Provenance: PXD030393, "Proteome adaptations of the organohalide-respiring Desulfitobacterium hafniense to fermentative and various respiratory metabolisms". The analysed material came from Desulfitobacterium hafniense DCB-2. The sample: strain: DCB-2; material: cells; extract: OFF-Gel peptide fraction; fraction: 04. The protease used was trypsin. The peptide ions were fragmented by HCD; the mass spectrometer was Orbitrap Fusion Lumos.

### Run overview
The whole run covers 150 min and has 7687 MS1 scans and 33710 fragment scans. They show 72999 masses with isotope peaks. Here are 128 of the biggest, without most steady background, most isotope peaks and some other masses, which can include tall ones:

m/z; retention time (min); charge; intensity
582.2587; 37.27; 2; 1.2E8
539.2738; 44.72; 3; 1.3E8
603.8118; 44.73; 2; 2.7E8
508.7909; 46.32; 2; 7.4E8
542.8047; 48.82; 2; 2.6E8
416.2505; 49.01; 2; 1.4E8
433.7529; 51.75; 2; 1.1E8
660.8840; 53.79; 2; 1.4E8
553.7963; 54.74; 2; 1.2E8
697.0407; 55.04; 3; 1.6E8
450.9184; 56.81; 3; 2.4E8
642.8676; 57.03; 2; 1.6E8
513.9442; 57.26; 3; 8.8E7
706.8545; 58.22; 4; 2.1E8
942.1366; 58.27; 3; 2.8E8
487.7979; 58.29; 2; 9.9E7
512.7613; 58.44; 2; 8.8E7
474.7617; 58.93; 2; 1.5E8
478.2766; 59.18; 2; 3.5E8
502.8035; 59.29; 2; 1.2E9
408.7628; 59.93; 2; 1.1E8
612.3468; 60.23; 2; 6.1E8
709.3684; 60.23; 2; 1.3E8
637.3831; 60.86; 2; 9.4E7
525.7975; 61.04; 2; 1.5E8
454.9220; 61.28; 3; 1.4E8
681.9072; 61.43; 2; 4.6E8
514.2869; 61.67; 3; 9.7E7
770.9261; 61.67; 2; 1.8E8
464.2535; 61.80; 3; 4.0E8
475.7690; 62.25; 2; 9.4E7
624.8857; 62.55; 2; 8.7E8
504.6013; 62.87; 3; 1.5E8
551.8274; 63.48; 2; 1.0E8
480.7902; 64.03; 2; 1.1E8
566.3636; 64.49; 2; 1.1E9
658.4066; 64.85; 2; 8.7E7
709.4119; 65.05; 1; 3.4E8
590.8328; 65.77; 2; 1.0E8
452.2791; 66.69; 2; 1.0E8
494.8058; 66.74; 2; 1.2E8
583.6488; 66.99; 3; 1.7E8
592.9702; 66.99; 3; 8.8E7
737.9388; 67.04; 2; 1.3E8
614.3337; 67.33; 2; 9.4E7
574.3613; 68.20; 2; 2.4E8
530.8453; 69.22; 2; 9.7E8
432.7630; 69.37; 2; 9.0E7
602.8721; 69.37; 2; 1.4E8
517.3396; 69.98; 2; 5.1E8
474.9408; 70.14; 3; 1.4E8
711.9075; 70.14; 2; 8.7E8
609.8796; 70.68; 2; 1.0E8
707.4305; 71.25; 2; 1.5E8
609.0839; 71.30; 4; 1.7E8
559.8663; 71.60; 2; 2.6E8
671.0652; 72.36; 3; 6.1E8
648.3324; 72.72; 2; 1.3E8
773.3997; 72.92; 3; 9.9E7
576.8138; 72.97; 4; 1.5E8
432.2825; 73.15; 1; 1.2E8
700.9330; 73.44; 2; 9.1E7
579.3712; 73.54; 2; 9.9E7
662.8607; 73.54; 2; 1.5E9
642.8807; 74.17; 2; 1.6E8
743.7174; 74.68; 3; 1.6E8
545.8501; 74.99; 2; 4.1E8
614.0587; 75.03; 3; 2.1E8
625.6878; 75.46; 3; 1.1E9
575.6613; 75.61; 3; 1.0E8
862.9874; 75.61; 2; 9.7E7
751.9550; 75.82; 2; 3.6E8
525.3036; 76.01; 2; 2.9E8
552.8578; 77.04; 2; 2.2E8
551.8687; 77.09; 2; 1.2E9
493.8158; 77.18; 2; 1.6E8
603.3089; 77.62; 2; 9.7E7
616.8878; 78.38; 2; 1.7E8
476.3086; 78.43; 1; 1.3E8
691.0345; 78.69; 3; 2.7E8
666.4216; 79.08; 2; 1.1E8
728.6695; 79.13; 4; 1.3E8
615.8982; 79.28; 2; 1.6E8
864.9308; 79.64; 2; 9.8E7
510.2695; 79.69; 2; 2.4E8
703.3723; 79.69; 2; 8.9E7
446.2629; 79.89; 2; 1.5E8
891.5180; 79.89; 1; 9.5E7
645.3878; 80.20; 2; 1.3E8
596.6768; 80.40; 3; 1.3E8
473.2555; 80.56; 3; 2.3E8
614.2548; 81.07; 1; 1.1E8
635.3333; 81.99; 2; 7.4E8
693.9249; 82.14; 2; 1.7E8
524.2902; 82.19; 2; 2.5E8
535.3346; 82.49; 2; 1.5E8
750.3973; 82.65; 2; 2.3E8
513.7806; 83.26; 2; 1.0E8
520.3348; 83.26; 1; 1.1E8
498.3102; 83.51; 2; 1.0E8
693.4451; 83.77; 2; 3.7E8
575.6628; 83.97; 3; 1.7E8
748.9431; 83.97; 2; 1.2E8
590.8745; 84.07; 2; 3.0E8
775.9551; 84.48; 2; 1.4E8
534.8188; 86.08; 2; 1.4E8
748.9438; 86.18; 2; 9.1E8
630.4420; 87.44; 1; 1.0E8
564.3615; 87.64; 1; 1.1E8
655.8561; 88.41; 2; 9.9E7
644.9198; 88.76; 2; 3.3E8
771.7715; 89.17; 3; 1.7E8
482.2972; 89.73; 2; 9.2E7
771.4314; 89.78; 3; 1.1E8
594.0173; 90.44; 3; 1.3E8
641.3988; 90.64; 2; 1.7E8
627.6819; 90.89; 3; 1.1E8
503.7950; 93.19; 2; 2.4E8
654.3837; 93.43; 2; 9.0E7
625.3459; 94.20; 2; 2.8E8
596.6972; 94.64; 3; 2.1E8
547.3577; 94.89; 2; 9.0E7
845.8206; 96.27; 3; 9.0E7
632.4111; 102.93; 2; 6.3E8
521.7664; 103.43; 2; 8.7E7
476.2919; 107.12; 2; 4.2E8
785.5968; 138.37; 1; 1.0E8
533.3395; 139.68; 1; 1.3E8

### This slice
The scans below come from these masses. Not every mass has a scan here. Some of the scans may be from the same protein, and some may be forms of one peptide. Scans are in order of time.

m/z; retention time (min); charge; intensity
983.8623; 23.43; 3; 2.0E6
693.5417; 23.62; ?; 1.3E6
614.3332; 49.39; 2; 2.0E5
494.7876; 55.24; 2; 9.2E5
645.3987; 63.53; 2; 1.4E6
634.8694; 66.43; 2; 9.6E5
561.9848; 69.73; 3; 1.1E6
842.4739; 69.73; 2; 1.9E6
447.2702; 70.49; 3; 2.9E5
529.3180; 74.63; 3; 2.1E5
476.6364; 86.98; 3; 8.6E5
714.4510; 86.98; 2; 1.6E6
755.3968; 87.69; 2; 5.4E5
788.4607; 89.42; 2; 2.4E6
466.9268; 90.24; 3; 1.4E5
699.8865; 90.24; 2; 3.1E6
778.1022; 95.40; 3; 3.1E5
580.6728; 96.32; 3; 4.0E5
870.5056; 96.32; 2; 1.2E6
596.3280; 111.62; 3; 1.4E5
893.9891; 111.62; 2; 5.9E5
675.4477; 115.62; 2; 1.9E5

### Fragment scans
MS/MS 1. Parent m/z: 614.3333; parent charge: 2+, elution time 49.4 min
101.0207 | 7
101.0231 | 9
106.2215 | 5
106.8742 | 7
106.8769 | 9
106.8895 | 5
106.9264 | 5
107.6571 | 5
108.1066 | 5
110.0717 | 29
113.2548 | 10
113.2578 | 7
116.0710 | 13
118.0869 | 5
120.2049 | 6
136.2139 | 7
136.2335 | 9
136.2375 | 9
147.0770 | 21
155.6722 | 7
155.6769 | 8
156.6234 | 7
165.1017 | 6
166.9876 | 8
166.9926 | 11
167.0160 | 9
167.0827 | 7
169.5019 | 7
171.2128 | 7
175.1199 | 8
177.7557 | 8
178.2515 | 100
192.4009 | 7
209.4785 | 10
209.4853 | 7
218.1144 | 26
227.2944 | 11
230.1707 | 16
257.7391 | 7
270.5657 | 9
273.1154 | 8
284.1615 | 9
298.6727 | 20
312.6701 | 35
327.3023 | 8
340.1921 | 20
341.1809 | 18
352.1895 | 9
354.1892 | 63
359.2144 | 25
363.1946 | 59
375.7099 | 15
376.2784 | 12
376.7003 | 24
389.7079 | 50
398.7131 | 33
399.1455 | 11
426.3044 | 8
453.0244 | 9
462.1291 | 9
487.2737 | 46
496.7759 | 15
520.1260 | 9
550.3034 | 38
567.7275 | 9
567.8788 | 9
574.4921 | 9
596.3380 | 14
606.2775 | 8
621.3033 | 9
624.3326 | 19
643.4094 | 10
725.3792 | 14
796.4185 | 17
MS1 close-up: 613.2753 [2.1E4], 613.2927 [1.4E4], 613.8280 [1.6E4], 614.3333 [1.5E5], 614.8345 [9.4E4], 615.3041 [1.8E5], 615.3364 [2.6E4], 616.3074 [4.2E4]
Assignments: 147.0770 y1; 218.1144 y2; 359.2144 b1; 487.2737 b2; 624.3326 b3; 725.3792 b4; 363.1946 b4++; 796.4185 b5; 398.7131 b5++; 354.1892 b4-H2O++; 389.7079 b5-H2O++; 496.7759 b7-H2O++; 596.3380 a3; 110.0717 H immonium; 230.1707 tag ion
Putative peptide: [TMT6plex]-EQHTALTAQ, probability 99%
From: DUF881 domain-containing protein (Dhaf_0148, B8FZD3)

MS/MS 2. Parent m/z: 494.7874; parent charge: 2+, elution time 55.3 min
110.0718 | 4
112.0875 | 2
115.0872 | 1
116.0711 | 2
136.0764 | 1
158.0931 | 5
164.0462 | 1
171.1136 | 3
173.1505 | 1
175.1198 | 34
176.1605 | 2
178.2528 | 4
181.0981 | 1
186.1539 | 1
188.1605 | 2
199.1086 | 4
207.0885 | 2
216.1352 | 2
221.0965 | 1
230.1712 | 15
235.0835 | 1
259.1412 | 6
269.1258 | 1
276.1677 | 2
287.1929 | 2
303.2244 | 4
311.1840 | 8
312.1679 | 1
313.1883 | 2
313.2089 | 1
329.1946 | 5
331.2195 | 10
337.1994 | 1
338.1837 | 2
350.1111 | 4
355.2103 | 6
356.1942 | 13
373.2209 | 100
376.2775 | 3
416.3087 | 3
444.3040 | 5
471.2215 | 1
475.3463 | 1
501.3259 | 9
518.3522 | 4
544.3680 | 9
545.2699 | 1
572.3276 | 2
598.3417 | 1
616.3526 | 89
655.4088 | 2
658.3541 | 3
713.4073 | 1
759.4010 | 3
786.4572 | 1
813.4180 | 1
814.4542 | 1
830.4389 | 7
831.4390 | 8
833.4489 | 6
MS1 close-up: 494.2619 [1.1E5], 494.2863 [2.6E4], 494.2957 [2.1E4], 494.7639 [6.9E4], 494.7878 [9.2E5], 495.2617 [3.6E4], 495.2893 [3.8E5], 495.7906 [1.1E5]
Assignments: 175.1198 y1; 276.1677 y2; 373.2209 y3; 545.2699 y5; 658.3541 y6; 331.2195 b1; 444.3040 b2; 501.3259 b3; 616.3526 b4; 713.4073 b5; 814.4542 b6; 158.0931 y1-NH3; 259.1412 y2-NH3; 355.2103 y3-H2O; 356.1942 y3-NH3; 471.2215 y4-NH3; 598.3417 b4-H2O; 303.2244 a1; 416.3087 a2; 786.4572 a6; 171.1136 internal LG; 181.0981 internal PT-H2O; 199.1086 internal PT; 112.0875 R-NH3 immonium; 230.1712 tag ion
Putative peptide: [TMT6plex]-TLGDPTR, probability 99%
From: Transcriptional regulator, ArsR family (Dhaf_0928, B8FYA4)

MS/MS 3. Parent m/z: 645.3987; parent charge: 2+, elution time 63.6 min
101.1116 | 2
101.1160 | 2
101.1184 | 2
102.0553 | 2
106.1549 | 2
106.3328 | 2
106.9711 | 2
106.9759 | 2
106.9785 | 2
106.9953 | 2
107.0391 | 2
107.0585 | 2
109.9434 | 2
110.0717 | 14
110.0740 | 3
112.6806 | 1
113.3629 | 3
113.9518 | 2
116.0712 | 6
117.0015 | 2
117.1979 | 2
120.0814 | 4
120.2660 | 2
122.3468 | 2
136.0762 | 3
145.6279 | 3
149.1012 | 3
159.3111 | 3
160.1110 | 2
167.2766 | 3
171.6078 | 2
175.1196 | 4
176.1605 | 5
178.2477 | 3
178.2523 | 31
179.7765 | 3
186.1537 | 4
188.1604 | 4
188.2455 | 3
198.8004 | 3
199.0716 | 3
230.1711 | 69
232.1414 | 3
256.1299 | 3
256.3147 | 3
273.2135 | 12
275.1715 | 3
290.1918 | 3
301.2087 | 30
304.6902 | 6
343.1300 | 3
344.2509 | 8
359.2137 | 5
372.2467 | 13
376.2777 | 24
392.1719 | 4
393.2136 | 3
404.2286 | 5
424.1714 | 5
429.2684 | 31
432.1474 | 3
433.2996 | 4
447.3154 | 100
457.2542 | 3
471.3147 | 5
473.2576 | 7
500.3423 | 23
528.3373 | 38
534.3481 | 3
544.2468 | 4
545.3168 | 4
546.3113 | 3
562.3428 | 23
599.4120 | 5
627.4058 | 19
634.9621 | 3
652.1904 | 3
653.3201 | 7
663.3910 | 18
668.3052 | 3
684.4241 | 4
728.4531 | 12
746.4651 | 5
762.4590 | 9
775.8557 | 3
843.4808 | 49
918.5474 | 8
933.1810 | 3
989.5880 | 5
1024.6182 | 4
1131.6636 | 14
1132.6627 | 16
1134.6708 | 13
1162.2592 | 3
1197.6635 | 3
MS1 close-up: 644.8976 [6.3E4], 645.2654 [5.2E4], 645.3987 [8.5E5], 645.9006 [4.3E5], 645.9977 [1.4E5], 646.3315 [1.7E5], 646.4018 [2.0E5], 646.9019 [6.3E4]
Assignments: 376.2777 y1; 447.3154 y2; 562.3428 y3; 663.3910 y4; 762.4590 y5; 918.5474 y7; 989.5880 y8; 301.2087 b1; 372.2467 b2; 429.2684 b3; 528.3373 b4; 627.4058 b5; 728.4531 b6; 843.4808 b7; 545.3168 y3-NH3; 273.2135 a1; 344.2509 a2; 500.3423 a4; 599.4120 a5; 230.1711 tag ion
Putative peptide: [TMT6plex]-AAGVVTN[Deamidated]AK[TMT6plex], probability 99%
From: Prepilin-type N-terminal cleavage/methylation domain-containing protein (Dhaf_3556, B8FQB3)

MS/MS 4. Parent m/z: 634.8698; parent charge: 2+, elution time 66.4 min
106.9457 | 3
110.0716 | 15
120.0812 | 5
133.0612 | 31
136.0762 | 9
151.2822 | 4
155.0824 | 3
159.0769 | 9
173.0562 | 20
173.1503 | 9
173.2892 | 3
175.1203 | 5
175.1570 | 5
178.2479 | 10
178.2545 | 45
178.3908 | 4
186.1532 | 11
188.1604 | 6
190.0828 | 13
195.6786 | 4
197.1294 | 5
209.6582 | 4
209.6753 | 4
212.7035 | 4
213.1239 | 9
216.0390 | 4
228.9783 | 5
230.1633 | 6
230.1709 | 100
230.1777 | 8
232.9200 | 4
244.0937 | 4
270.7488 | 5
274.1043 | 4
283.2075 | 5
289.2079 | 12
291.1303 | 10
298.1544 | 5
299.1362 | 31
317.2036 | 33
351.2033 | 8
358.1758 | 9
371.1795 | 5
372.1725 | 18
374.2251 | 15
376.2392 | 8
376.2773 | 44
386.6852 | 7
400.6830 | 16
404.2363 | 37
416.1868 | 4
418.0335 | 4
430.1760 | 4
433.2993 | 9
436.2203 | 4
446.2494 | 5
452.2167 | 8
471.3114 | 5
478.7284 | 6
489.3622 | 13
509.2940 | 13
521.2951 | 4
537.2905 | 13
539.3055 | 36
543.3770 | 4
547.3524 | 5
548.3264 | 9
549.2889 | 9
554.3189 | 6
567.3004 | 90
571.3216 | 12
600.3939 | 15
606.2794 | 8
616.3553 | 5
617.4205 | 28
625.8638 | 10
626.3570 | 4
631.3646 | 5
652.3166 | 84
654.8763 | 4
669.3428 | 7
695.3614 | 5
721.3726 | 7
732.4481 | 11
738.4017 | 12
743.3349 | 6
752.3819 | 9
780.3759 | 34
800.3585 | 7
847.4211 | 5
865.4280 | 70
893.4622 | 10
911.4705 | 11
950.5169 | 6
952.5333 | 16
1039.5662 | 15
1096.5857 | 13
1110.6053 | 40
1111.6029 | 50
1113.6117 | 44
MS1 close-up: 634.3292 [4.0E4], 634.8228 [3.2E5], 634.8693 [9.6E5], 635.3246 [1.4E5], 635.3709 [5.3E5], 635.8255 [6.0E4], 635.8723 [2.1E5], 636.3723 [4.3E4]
Assignments: 376.2773 y1; 489.3622 y2; 617.4205 y3; 732.4481 y4; 952.5333 y6; 317.2036 b1; 374.2251 b2; 537.2905 b3; 652.3166 b4; 780.3759 b5; 893.4622 b6; 600.3939 y3-NH3; 289.2079 a1; 509.2940 a3; 752.3819 a5; 625.8638 p-H2O++; 626.3570 p-NH3++; 136.0762 Y immonium; 230.1709 tag ion
Putative peptide: [TMT6plex]-SGYDQLK[TMT6plex], probability 99%
From: Uncharacterized protein (Dhaf_2923, B8FYM3)

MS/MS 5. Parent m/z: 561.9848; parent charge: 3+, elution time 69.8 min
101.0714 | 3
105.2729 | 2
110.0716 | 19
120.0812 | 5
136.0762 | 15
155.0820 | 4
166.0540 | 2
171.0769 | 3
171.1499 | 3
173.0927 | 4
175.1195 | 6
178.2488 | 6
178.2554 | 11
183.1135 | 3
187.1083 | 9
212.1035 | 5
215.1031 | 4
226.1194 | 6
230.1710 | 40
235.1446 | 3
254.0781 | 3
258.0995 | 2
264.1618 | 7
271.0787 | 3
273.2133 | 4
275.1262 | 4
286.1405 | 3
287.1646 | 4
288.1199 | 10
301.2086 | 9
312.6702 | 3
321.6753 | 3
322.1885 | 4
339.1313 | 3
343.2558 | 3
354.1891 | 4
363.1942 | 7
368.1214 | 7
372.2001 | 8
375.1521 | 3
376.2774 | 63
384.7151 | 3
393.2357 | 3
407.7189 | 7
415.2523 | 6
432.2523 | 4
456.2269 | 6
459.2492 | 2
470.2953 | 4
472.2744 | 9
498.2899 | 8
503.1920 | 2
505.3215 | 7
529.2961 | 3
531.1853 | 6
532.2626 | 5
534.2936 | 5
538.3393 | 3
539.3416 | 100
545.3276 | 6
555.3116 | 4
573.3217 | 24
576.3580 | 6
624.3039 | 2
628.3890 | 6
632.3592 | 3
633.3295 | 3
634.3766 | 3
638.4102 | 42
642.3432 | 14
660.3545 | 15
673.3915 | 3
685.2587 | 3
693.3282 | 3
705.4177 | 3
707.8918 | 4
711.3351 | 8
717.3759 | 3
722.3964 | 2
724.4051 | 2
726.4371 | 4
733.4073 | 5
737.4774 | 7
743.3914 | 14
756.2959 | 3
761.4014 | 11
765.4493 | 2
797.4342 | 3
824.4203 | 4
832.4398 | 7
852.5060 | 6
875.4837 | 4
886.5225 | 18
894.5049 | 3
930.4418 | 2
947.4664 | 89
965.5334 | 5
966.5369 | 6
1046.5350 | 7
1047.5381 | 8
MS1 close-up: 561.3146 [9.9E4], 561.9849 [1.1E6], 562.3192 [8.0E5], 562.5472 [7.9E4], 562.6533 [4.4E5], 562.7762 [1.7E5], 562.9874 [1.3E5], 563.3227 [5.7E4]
Assignments: 376.2774 y1; 539.3416 y2; 638.4102 y3; 737.4774 y4; 852.5060 y5; 301.2086 b1; 415.2523 b2; 472.2744 b3; 573.3217 b4; 660.3545 b5; 761.4014 b6; 832.4398 b7; 947.4664 b8; 1046.5350 b9; 555.3116 b4-H2O; 642.3432 b5-H2O; 743.3914 b6-H2O; 930.4418 b8-NH3; 273.2133 a1; 545.3276 a4; 632.3592 a5; 733.4073 a6; 155.0820 internal TA-H2O; 173.0927 internal TA; 187.1083 internal DV-CO; 215.1031 internal DV; 286.1405 internal ADV; 288.1199 internal TAD; 375.1521 internal STAD; 136.0762 Y immonium; 230.1710 tag ion; 1047.5381 b9 isotope
Putative peptide: [TMT6plex]-ANGTSTADVVYK[TMT6plex], probability 99%
From: Prepilin-type N-terminal cleavage/methylation domain-containing protein (Dhaf_3556, B8FQB3)

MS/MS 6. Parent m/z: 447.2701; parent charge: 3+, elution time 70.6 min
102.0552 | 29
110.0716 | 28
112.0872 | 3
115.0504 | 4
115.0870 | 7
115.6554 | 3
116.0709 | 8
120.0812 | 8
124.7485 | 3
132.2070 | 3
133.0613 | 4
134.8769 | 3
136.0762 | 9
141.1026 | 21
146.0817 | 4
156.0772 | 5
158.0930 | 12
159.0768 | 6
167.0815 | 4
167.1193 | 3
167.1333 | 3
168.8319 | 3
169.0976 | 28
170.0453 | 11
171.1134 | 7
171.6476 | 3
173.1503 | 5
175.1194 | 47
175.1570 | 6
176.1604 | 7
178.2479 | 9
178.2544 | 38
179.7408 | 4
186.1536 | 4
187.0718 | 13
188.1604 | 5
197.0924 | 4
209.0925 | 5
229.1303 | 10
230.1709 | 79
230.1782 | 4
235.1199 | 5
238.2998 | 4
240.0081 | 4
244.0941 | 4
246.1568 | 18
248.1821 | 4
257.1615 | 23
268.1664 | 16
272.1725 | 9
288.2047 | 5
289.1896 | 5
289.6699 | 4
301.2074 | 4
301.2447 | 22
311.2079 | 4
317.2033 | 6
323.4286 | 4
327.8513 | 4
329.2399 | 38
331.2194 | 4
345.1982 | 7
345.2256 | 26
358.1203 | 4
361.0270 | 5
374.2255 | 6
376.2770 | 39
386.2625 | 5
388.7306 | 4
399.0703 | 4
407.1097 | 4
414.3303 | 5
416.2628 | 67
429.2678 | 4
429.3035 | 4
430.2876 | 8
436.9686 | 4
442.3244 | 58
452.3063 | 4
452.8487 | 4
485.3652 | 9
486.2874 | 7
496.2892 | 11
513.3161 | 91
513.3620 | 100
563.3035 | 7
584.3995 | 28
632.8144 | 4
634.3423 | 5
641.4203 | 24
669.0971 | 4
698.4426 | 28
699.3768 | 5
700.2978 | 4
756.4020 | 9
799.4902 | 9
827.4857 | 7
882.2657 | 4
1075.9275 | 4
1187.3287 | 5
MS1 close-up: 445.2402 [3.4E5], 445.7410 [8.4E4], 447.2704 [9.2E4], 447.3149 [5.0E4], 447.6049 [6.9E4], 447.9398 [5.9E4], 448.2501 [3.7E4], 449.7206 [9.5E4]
Assignments: none
Putative peptide: not identified

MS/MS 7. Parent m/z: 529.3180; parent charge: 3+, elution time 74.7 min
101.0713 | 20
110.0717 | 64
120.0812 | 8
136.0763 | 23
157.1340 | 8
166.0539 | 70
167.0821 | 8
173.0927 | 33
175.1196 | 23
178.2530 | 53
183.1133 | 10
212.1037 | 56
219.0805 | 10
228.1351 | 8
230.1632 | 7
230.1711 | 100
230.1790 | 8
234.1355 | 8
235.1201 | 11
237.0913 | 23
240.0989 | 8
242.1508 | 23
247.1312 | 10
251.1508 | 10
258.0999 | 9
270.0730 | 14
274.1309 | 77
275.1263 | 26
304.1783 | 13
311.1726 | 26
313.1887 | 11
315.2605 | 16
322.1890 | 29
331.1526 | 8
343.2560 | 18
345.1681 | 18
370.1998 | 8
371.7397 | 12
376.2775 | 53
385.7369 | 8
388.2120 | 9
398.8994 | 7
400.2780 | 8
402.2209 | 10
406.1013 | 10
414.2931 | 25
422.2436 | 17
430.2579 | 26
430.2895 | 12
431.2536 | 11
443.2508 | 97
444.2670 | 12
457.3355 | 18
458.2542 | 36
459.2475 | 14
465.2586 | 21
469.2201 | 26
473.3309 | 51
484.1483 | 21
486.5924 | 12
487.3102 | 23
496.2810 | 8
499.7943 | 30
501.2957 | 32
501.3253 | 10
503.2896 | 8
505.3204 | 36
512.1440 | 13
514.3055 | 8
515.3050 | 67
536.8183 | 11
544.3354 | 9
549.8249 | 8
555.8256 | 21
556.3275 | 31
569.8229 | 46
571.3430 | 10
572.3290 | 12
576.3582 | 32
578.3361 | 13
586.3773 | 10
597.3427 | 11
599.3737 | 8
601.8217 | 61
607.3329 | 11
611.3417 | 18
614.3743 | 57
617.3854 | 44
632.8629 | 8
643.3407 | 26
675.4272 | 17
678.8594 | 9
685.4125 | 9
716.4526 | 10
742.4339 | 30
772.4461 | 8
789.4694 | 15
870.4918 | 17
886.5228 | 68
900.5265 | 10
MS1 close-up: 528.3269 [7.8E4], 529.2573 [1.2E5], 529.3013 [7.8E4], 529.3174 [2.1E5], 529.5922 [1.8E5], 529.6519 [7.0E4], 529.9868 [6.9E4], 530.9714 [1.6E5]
Assignments: 376.2775 y1; 473.3309 y2; 617.3854 y4; 716.4526 y5; 402.2209 b2; 515.3050 b3; 614.3743 b4; 742.4339 b5; 870.4918 b6; 599.3737 y4-H2O; 487.3102 a3; 586.3773 a4; 101.0713 Q immonium; 230.1711 tag ion
Putative peptide: [TMT6plex]-DGLVQQVGSPK[TMT6plex], probability 99%
From: ABC transporter related (Dhaf_2630, B8FVE7)

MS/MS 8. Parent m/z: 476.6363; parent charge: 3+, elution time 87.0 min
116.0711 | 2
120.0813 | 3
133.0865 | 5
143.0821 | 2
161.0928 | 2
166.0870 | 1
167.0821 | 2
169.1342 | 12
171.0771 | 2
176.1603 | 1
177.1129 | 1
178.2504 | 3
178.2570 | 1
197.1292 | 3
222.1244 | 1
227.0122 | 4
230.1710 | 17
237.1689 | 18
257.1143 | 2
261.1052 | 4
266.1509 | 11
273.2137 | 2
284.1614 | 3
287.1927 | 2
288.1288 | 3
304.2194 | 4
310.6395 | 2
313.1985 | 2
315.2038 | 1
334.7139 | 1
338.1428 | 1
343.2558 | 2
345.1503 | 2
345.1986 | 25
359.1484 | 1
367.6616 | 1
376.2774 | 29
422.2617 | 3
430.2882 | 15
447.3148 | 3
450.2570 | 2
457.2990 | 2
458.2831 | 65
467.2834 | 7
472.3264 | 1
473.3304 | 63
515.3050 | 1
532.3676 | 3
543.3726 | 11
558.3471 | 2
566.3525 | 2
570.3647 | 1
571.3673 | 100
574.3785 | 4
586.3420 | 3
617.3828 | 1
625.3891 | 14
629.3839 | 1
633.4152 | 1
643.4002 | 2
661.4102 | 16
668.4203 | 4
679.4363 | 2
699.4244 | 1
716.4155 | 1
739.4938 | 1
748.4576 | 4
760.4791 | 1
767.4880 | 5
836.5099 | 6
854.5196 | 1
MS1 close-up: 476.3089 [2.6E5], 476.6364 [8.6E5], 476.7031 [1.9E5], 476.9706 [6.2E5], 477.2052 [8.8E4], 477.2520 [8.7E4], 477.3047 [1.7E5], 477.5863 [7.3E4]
Assignments: 376.2774 y1; 473.3304 y2; 237.1689 y2++; 574.3785 y3; 661.4102 y4; 760.4791 y5; 345.1986 b1; 458.2831 b2; 571.3673 b3; 668.4203 b4; 767.4880 b5; 854.5196 b6; 643.4002 y4-H2O; 836.5099 b6-H2O; 430.2882 a2; 543.3726 a3; 739.4938 a5; 169.1342 internal PV-CO; 197.1292 internal PV; 266.1509 internal PVS-H2O; 284.1614 internal PVS; 230.1710 tag ion
Putative peptide: [TMT6plex]-DIIPVSTPK[TMT6plex], probability 99%
From: Chromosomal replication initiator protein DnaA (dnaA, B8FXW6)

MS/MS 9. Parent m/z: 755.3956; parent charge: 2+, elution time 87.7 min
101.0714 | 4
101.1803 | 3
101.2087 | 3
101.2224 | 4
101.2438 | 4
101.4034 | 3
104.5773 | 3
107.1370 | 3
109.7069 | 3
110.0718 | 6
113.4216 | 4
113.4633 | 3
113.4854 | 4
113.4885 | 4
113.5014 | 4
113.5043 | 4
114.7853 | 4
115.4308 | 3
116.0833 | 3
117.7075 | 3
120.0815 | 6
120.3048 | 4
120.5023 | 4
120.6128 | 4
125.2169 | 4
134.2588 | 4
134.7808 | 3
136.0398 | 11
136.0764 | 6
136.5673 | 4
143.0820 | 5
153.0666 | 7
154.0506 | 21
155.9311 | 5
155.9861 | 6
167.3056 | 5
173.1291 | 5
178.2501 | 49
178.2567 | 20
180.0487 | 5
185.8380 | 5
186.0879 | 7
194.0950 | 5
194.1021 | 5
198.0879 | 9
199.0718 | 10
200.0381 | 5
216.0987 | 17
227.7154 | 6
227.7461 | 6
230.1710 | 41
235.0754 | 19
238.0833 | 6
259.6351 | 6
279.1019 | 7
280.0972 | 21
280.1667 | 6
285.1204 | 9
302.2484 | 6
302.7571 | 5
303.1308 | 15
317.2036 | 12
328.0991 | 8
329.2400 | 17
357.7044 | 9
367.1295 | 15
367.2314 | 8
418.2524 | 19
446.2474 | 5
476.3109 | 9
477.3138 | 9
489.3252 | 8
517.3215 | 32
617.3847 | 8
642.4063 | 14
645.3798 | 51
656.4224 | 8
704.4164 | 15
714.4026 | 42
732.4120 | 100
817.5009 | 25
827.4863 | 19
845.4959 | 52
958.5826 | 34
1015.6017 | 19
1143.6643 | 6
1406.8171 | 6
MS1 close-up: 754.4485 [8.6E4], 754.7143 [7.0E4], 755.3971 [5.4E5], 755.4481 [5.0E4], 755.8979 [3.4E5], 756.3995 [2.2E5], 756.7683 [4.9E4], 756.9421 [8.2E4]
Assignments: 280.0972 y2; 367.1295 y3; 317.2036 b1; 418.2524 b2; 517.3215 b3; 645.3798 b4; 732.4120 b5; 845.4959 b6; 958.5826 b7; 1015.6017 b8; 1143.6643 b9; 216.0987 y2-CH4SO; 303.1308 y3-CH4SO; 714.4026 b5-H2O; 827.4863 b6-H2O; 489.3252 a3; 617.3847 a4; 704.4164 a5; 817.5009 a6; 186.0879 internal GQ; 235.0754 internal SM[Oxidation]; 101.0714 Q immonium; 230.1710 tag ion
Putative peptide: [TMT6plex]-STVQSILGQSM[Oxidation]N, probability 99%
From: Chromosomal replication initiator protein DnaA (dnaA, B8FXW6)

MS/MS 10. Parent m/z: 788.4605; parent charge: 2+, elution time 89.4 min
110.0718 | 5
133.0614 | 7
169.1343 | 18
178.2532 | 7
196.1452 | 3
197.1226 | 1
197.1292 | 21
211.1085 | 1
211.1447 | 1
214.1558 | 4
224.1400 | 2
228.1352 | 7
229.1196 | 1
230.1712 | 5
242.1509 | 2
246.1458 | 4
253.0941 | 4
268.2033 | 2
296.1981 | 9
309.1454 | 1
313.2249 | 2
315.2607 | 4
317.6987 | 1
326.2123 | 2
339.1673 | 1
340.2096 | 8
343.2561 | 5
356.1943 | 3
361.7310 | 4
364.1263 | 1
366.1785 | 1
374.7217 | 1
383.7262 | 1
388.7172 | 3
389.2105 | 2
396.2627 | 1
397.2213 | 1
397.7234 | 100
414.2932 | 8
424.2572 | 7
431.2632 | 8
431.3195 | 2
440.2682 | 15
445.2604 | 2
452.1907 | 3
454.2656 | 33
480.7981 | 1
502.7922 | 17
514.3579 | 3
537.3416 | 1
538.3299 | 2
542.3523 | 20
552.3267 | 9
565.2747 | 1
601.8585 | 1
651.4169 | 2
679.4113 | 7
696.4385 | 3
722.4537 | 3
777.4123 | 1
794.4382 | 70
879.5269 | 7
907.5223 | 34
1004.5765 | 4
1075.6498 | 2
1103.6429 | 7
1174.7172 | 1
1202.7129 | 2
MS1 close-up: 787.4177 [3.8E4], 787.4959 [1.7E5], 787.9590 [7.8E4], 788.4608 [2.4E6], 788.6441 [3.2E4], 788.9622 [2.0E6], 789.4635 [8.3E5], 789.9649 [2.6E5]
Assignments: 133.0614 y1; 246.1458 y2; 343.2561 b1; 414.2932 b2; 542.3523 b3; 679.4113 b4; 794.4382 b5; 907.5223 b6; 454.2656 b6++; 1004.5765 b7; 502.7922 b7++; 1103.6429 b8; 552.3267 b8++; 1202.7129 b9; 601.8585 b9++; 228.1352 y2-H2O; 229.1196 y2-NH3; 356.1943 y3-H2O; 777.4123 b5-NH3; 445.2604 b6-H2O++; 315.2607 a1; 514.3579 a3; 651.4169 a4; 879.5269 a6; 1075.6498 a8; 1174.7172 a9; 169.1343 internal PV-CO; 197.1292 internal PV; 211.1447 internal IP; 214.1558 internal QI-CO; 242.1509 internal QI; 253.0941 internal HD; 296.1981 internal PVV; 366.1785 internal HDI; 424.2572 internal PVVQ; 452.1907 internal AQHD; 537.3416 internal PVVQI; 110.0718 H immonium; 230.1712 tag ion
Putative peptide: [TMT6plex]-IAQHDIPVVQIN, probability 99%
From: Hydrogenase accessory protein HypB (Dhaf_4943, B8G0K0)

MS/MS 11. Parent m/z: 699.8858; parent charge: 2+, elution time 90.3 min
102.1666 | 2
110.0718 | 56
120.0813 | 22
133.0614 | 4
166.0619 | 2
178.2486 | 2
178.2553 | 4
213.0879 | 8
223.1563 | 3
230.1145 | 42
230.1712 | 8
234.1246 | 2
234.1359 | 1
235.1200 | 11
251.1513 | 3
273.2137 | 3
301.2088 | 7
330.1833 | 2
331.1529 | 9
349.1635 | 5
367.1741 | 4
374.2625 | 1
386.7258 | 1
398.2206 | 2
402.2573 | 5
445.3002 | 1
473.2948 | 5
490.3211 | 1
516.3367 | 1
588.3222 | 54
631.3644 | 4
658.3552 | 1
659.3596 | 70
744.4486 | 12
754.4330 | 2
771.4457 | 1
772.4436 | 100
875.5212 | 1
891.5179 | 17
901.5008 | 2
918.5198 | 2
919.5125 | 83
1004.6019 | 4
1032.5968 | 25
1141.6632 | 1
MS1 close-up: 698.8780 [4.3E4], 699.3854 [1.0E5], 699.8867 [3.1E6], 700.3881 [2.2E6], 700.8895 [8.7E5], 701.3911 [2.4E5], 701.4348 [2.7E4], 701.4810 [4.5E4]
Assignments: 133.0614 y1; 230.1145 y2; 367.1741 y3; 301.2088 b1; 402.2573 b2; 473.2948 b3; 588.3222 b4; 659.3596 b5; 772.4436 b6; 919.5125 b7; 1032.5968 b8; 213.0879 y2-NH3; 349.1635 y3-H2O; 754.4330 b6-H2O; 901.5008 b7-H2O; 273.2137 a1; 374.2625 a2; 445.3002 a3; 631.3644 a5; 744.4486 a6; 891.5179 a7; 1004.6019 a8; 223.1563 internal LH-CO; 235.1200 internal HP; 251.1513 internal LH; 398.2206 internal FLH; 110.0718 H immonium; 120.0813 F immonium; 230.1712 tag ion
Putative peptide: [TMT6plex]-ATADALFLHPN, probability 99%
From: Transcriptional regulator, CdaR (Dhaf_4574, B8FWS7)

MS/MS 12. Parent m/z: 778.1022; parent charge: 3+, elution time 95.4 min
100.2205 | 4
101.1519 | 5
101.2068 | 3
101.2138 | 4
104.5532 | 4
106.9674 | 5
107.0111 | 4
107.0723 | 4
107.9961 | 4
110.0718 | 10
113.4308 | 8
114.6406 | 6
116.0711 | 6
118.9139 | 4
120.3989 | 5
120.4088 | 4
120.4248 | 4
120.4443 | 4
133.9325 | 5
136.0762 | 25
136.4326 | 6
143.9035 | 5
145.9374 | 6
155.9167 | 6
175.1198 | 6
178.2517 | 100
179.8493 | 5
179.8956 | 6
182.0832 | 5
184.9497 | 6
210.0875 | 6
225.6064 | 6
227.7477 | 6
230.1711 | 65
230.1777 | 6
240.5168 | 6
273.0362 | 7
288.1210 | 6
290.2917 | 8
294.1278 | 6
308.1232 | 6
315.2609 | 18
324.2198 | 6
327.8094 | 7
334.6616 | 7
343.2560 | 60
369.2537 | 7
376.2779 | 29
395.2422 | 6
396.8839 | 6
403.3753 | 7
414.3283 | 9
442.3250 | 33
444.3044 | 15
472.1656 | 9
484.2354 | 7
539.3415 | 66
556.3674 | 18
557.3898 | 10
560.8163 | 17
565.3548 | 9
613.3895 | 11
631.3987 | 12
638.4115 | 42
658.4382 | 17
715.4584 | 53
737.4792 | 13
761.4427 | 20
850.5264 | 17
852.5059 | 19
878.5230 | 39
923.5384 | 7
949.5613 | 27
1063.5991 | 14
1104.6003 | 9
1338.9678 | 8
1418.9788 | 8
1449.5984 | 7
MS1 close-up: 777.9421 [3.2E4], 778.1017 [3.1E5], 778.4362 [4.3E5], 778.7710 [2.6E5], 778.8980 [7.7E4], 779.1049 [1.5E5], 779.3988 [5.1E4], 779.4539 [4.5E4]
Compared with scan 5, this peptide measures about 648.35 Da heavier. Shared peaks include scan 5's y1, y2, y3, y4 and y5. Shifted by that mass: scan 5's b1 to 949.5613 (b7 here), b2 to 1063.5991 (b8 here).
Assignments: 376.2779 y1; 539.3415 y2; 638.4115 y3; 737.4792 y4; 852.5059 y5; 923.5384 y6; 343.2560 b1; 444.3044 b2; 557.3898 b3; 658.4382 b4; 715.4584 b5; 878.5230 b6; 949.5613 b7; 1063.5991 b8; 315.2609 a1; 850.5264 a6; 288.1210 internal TAD; 136.0762 Y immonium; 230.1711 tag ion
Putative peptide: [TMT6plex]-ITITGYANGTSTADVVYK[TMT6plex], probability 99%
From: Prepilin-type N-terminal cleavage/methylation domain-containing protein (Dhaf_3556, B8FQB3)

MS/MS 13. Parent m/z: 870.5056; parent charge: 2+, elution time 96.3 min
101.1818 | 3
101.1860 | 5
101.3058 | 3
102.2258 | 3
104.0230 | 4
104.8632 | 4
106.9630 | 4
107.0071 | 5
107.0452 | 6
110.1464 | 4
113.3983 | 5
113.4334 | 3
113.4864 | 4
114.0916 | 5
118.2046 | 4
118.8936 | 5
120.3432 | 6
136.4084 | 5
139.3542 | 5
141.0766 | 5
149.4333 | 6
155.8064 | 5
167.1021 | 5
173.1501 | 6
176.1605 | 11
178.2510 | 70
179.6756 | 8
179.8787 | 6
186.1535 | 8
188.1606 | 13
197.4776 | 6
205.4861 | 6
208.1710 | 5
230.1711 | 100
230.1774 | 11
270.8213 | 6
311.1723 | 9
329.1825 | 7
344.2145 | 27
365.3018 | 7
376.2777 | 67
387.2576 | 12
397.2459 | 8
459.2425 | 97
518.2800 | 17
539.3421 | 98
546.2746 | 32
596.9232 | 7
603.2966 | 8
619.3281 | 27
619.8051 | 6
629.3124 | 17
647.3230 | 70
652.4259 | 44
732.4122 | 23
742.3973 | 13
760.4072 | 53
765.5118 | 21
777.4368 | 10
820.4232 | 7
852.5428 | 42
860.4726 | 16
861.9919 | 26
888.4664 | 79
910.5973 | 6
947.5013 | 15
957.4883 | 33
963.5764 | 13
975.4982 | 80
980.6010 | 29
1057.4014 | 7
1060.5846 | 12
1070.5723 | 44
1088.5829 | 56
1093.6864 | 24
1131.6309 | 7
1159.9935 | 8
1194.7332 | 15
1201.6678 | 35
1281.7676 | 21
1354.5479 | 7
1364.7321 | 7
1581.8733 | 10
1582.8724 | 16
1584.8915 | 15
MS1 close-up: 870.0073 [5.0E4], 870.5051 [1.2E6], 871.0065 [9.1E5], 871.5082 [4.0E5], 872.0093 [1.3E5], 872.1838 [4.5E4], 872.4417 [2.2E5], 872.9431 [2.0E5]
Assignments: 376.2777 y1; 539.3421 y2; 652.4259 y3; 765.5118 y4; 852.5428 y5; 980.6010 y6; 1093.6864 y7; 1194.7332 y8; 1281.7676 y9; 344.2145 b1; 459.2425 b2; 546.2746 b3; 647.3230 b4; 760.4072 b5; 888.4664 b6; 975.4982 b7; 1088.5829 b8; 1201.6678 b9; 1364.7321 b10; 963.5764 y6-NH3; 629.3124 b4-H2O; 742.3973 b5-H2O; 957.4883 b7-H2O; 1070.5723 b8-H2O; 518.2800 a3; 619.3281 a4; 732.4122 a5; 860.4726 a6; 947.5013 a7; 1060.5846 a8; 861.9919 p-NH3++; 311.1723 internal LQS-H2O; 329.1825 internal LQS; 230.1711 tag ion
Putative peptide: [TMT6plex]-NDSTLQSLIYK[TMT6plex], probability 99%
From: Flagellar hook-associated protein 2 (Dhaf_4166, B8FTT2)

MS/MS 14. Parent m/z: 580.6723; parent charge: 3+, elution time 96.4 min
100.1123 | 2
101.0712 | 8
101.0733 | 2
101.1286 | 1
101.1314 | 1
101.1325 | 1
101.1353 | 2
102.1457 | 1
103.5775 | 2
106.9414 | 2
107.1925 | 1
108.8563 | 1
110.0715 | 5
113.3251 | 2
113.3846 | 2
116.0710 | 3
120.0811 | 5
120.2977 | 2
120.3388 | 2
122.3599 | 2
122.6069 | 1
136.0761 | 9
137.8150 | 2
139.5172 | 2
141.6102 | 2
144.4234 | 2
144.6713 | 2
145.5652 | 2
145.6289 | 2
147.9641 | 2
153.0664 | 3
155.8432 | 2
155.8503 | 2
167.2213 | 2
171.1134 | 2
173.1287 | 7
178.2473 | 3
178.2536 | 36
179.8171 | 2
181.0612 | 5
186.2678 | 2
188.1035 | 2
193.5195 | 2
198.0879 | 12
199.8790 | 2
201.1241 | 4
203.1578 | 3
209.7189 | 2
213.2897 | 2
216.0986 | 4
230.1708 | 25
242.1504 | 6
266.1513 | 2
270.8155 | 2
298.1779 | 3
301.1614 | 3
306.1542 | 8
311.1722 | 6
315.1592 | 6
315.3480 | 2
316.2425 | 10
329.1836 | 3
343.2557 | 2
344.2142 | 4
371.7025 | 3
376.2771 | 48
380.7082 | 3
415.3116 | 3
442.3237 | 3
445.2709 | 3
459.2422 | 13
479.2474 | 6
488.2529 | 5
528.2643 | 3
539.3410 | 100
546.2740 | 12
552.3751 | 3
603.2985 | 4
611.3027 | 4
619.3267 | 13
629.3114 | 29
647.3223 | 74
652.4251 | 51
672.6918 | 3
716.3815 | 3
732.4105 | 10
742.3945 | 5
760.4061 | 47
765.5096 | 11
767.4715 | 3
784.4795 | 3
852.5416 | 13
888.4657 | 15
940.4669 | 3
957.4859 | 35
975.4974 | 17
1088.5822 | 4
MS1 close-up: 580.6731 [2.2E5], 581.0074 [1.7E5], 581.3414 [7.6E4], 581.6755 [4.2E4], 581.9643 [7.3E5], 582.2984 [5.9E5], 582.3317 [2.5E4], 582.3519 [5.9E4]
The same neutral mass as scan 13, at another charge and at about the same time. Shared peaks include scan 13's b6, b7, b8, y1, y2, y3, y4 and y5.
Assignments: 376.2771 y1; 539.3410 y2; 652.4251 y3; 765.5096 y4; 852.5416 y5; 344.2142 b1; 459.2422 b2; 546.2740 b3; 647.3223 b4; 760.4061 b5; 888.4657 b6; 975.4974 b7; 1088.5822 b8; 528.2643 b3-H2O; 629.3114 b4-H2O; 742.3945 b5-H2O; 957.4859 b7-H2O; 619.3267 a4; 732.4105 a5; 173.1287 internal SL-CO; 188.1035 internal QS-CO; 198.0879 internal QS-H2O; 201.1241 internal SL; 216.0986 internal QS; 242.1504 internal LQ; 311.1722 internal LQS-H2O; 329.1836 internal LQS; 101.0712 Q immonium; 136.0761 Y immonium; 230.1708 tag ion
Putative peptide: [TMT6plex]-NDSTLQSLIYK[TMT6plex], probability 99%
From: Flagellar hook-associated protein 2 (Dhaf_4166, B8FTT2)

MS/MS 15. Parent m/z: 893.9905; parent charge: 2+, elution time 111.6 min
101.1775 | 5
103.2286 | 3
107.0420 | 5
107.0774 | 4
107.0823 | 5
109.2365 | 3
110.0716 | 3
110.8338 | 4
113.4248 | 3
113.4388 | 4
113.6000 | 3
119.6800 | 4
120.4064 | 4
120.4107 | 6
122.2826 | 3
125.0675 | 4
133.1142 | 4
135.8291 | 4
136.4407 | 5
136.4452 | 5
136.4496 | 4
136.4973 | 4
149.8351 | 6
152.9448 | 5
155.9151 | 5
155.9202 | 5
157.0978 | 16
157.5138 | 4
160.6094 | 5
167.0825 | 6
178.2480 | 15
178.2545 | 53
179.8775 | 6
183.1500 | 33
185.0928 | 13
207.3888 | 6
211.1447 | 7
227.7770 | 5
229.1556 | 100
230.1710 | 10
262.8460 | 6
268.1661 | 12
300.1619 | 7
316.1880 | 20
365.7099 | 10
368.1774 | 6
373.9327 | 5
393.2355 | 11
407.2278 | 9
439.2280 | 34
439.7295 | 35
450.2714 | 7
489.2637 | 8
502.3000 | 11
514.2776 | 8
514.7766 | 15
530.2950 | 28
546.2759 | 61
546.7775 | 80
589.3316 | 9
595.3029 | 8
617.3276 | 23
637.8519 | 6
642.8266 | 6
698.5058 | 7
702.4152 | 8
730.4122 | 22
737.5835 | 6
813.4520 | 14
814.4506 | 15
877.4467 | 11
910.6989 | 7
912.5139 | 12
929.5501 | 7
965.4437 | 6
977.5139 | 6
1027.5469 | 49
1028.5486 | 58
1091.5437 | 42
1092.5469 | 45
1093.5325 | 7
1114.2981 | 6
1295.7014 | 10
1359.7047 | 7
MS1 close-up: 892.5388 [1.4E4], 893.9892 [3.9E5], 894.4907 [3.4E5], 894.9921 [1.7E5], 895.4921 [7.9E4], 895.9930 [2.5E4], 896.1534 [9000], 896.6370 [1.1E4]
Assignments: 229.1556 y2; 316.1880 y3; 393.2355 b1; 530.2950 b2; 617.3276 b3; 730.4122 b4; 877.4467 b5; 1091.5437 b7; 546.2759 b7++; 211.1447 y2-H2O; 813.4520 b5-CH4SO; 912.5139 b6-CH4SO; 1027.5469 b7-CH4SO; 502.3000 a2; 589.3316 a3; 702.4152 a4; 268.1661 internal PLG; 110.0716 H immonium; 230.1710 tag ion; 546.7775 b7++ isotope; 814.4506 b5-CH4SO isotope; 1028.5486 b7-CH4SO isotope; 1092.5469 b7 isotope
Putative peptide: [TMT6plex]-YHSLM[Oxidation]VDPLGLSPL, probability 99%
From: Glutamine amidotransferase of anthranilate synthase (Dhaf_4376, B8FVH9)

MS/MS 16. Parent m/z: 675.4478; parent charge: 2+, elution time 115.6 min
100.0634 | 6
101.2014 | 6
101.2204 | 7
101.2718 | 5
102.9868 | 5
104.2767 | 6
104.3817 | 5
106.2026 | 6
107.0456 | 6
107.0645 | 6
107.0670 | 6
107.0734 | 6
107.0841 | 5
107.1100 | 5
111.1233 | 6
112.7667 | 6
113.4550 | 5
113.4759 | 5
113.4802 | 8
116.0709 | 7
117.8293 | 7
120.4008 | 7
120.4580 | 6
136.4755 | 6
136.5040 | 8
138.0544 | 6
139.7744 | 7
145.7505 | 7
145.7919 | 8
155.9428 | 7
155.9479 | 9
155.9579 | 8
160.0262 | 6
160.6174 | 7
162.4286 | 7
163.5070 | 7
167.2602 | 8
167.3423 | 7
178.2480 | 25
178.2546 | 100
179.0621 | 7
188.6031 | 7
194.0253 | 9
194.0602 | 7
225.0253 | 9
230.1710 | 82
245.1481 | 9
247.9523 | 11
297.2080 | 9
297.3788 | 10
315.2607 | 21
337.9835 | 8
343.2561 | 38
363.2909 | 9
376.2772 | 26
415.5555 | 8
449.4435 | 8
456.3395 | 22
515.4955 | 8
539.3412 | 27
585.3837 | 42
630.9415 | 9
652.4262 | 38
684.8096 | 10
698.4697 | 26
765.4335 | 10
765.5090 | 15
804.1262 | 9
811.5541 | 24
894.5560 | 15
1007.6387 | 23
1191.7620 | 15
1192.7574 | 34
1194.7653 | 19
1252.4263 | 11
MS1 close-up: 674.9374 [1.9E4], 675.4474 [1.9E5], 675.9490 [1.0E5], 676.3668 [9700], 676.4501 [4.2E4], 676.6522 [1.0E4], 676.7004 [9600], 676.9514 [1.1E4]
Assignments: 376.2772 y1; 539.3412 y2; 652.4262 y3; 765.5090 y4; 894.5560 y5; 1007.6387 y6; 343.2561 b1; 456.3395 b2; 585.3837 b3; 698.4697 b4; 811.5541 b5; 315.2607 a1; 230.1710 tag ion
Putative peptide: [TMT6plex]-ILEILYK[TMT6plex], probability 99%
From: Putative pyruvate, phosphate dikinase regulatory protein (Dhaf_4252, B8FUI8) (or a close relative)

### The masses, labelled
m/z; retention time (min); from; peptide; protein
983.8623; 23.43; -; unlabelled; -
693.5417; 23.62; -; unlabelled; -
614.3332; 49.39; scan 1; [TMT6plex]-EQHTALTAQ; DUF881 domain-containing protein (B8FZD3)
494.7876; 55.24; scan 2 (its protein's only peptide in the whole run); [TMT6plex]-TLGDPTR; Transcriptional regulator, ArsR family (B8FYA4) (rests on one peptide)
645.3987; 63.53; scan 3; [TMT6plex]-AAGVVTN[Deamidated]AK[TMT6plex]; Prepilin-type N-terminal cleavage/methylation domain-containing protein (B8FQB3)
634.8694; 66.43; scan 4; [TMT6plex]-SGYDQLK[TMT6plex]; Uncharacterized protein (B8FYM3)
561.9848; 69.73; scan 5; [TMT6plex]-ANGTSTADVVYK[TMT6plex]; Prepilin-type N-terminal cleavage/methylation domain-containing protein (B8FQB3)
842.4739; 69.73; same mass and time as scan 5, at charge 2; [TMT6plex]-ANGTSTADVVYK[TMT6plex]; Prepilin-type N-terminal cleavage/methylation domain-containing protein (B8FQB3)
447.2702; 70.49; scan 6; unlabelled; -
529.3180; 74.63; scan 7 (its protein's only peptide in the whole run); [TMT6plex]-DGLVQQVGSPK[TMT6plex]; ABC transporter related (B8FVE7) (rests on one peptide)
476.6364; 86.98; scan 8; [TMT6plex]-DIIPVSTPK[TMT6plex]; dnaA
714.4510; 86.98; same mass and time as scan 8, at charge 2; [TMT6plex]-DIIPVSTPK[TMT6plex]; dnaA
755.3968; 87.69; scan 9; [TMT6plex]-STVQSILGQSM[Oxidation]N; dnaA
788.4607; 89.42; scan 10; [TMT6plex]-IAQHDIPVVQIN; Hydrogenase accessory protein HypB (B8G0K0)
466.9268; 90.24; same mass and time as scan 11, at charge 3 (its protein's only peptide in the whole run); [TMT6plex]-ATADALFLHPN; Transcriptional regulator, CdaR (B8FWS7) (rests on one peptide)
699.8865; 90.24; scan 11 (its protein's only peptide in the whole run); [TMT6plex]-ATADALFLHPN; Transcriptional regulator, CdaR (B8FWS7) (rests on one peptide)
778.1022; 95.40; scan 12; [TMT6plex]-ITITGYANGTSTADVVYK[TMT6plex]; Prepilin-type N-terminal cleavage/methylation domain-containing protein (B8FQB3)
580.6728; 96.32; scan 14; [TMT6plex]-NDSTLQSLIYK[TMT6plex]; Flagellar hook-associated protein 2 (B8FTT2)
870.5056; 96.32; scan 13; [TMT6plex]-NDSTLQSLIYK[TMT6plex]; Flagellar hook-associated protein 2 (B8FTT2)
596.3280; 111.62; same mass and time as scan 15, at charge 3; [TMT6plex]-YHSLM[Oxidation]VDPLGLSPL; Glutamine amidotransferase of anthranilate synthase (B8FVH9)
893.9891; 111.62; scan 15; [TMT6plex]-YHSLM[Oxidation]VDPLGLSPL; Glutamine amidotransferase of anthranilate synthase (B8FVH9)
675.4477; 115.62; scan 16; [TMT6plex]-ILEILYK[TMT6plex]; Dhaf_4252 (or a close relative)

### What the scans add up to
- Scans 3, 5 and 12: 3 peptides of Prepilin-type N-terminal cleavage/methylation domain-containing protein (Dhaf_3556, B8FQB3). These scans cover residues 42-50 and 130-147 of its 153 residues.
- Scans 8 and 9: 2 peptides of Chromosomal replication initiator protein DnaA (dnaA, B8FXW6). These scans cover residues 66-77 and 345-353 of its 449 residues.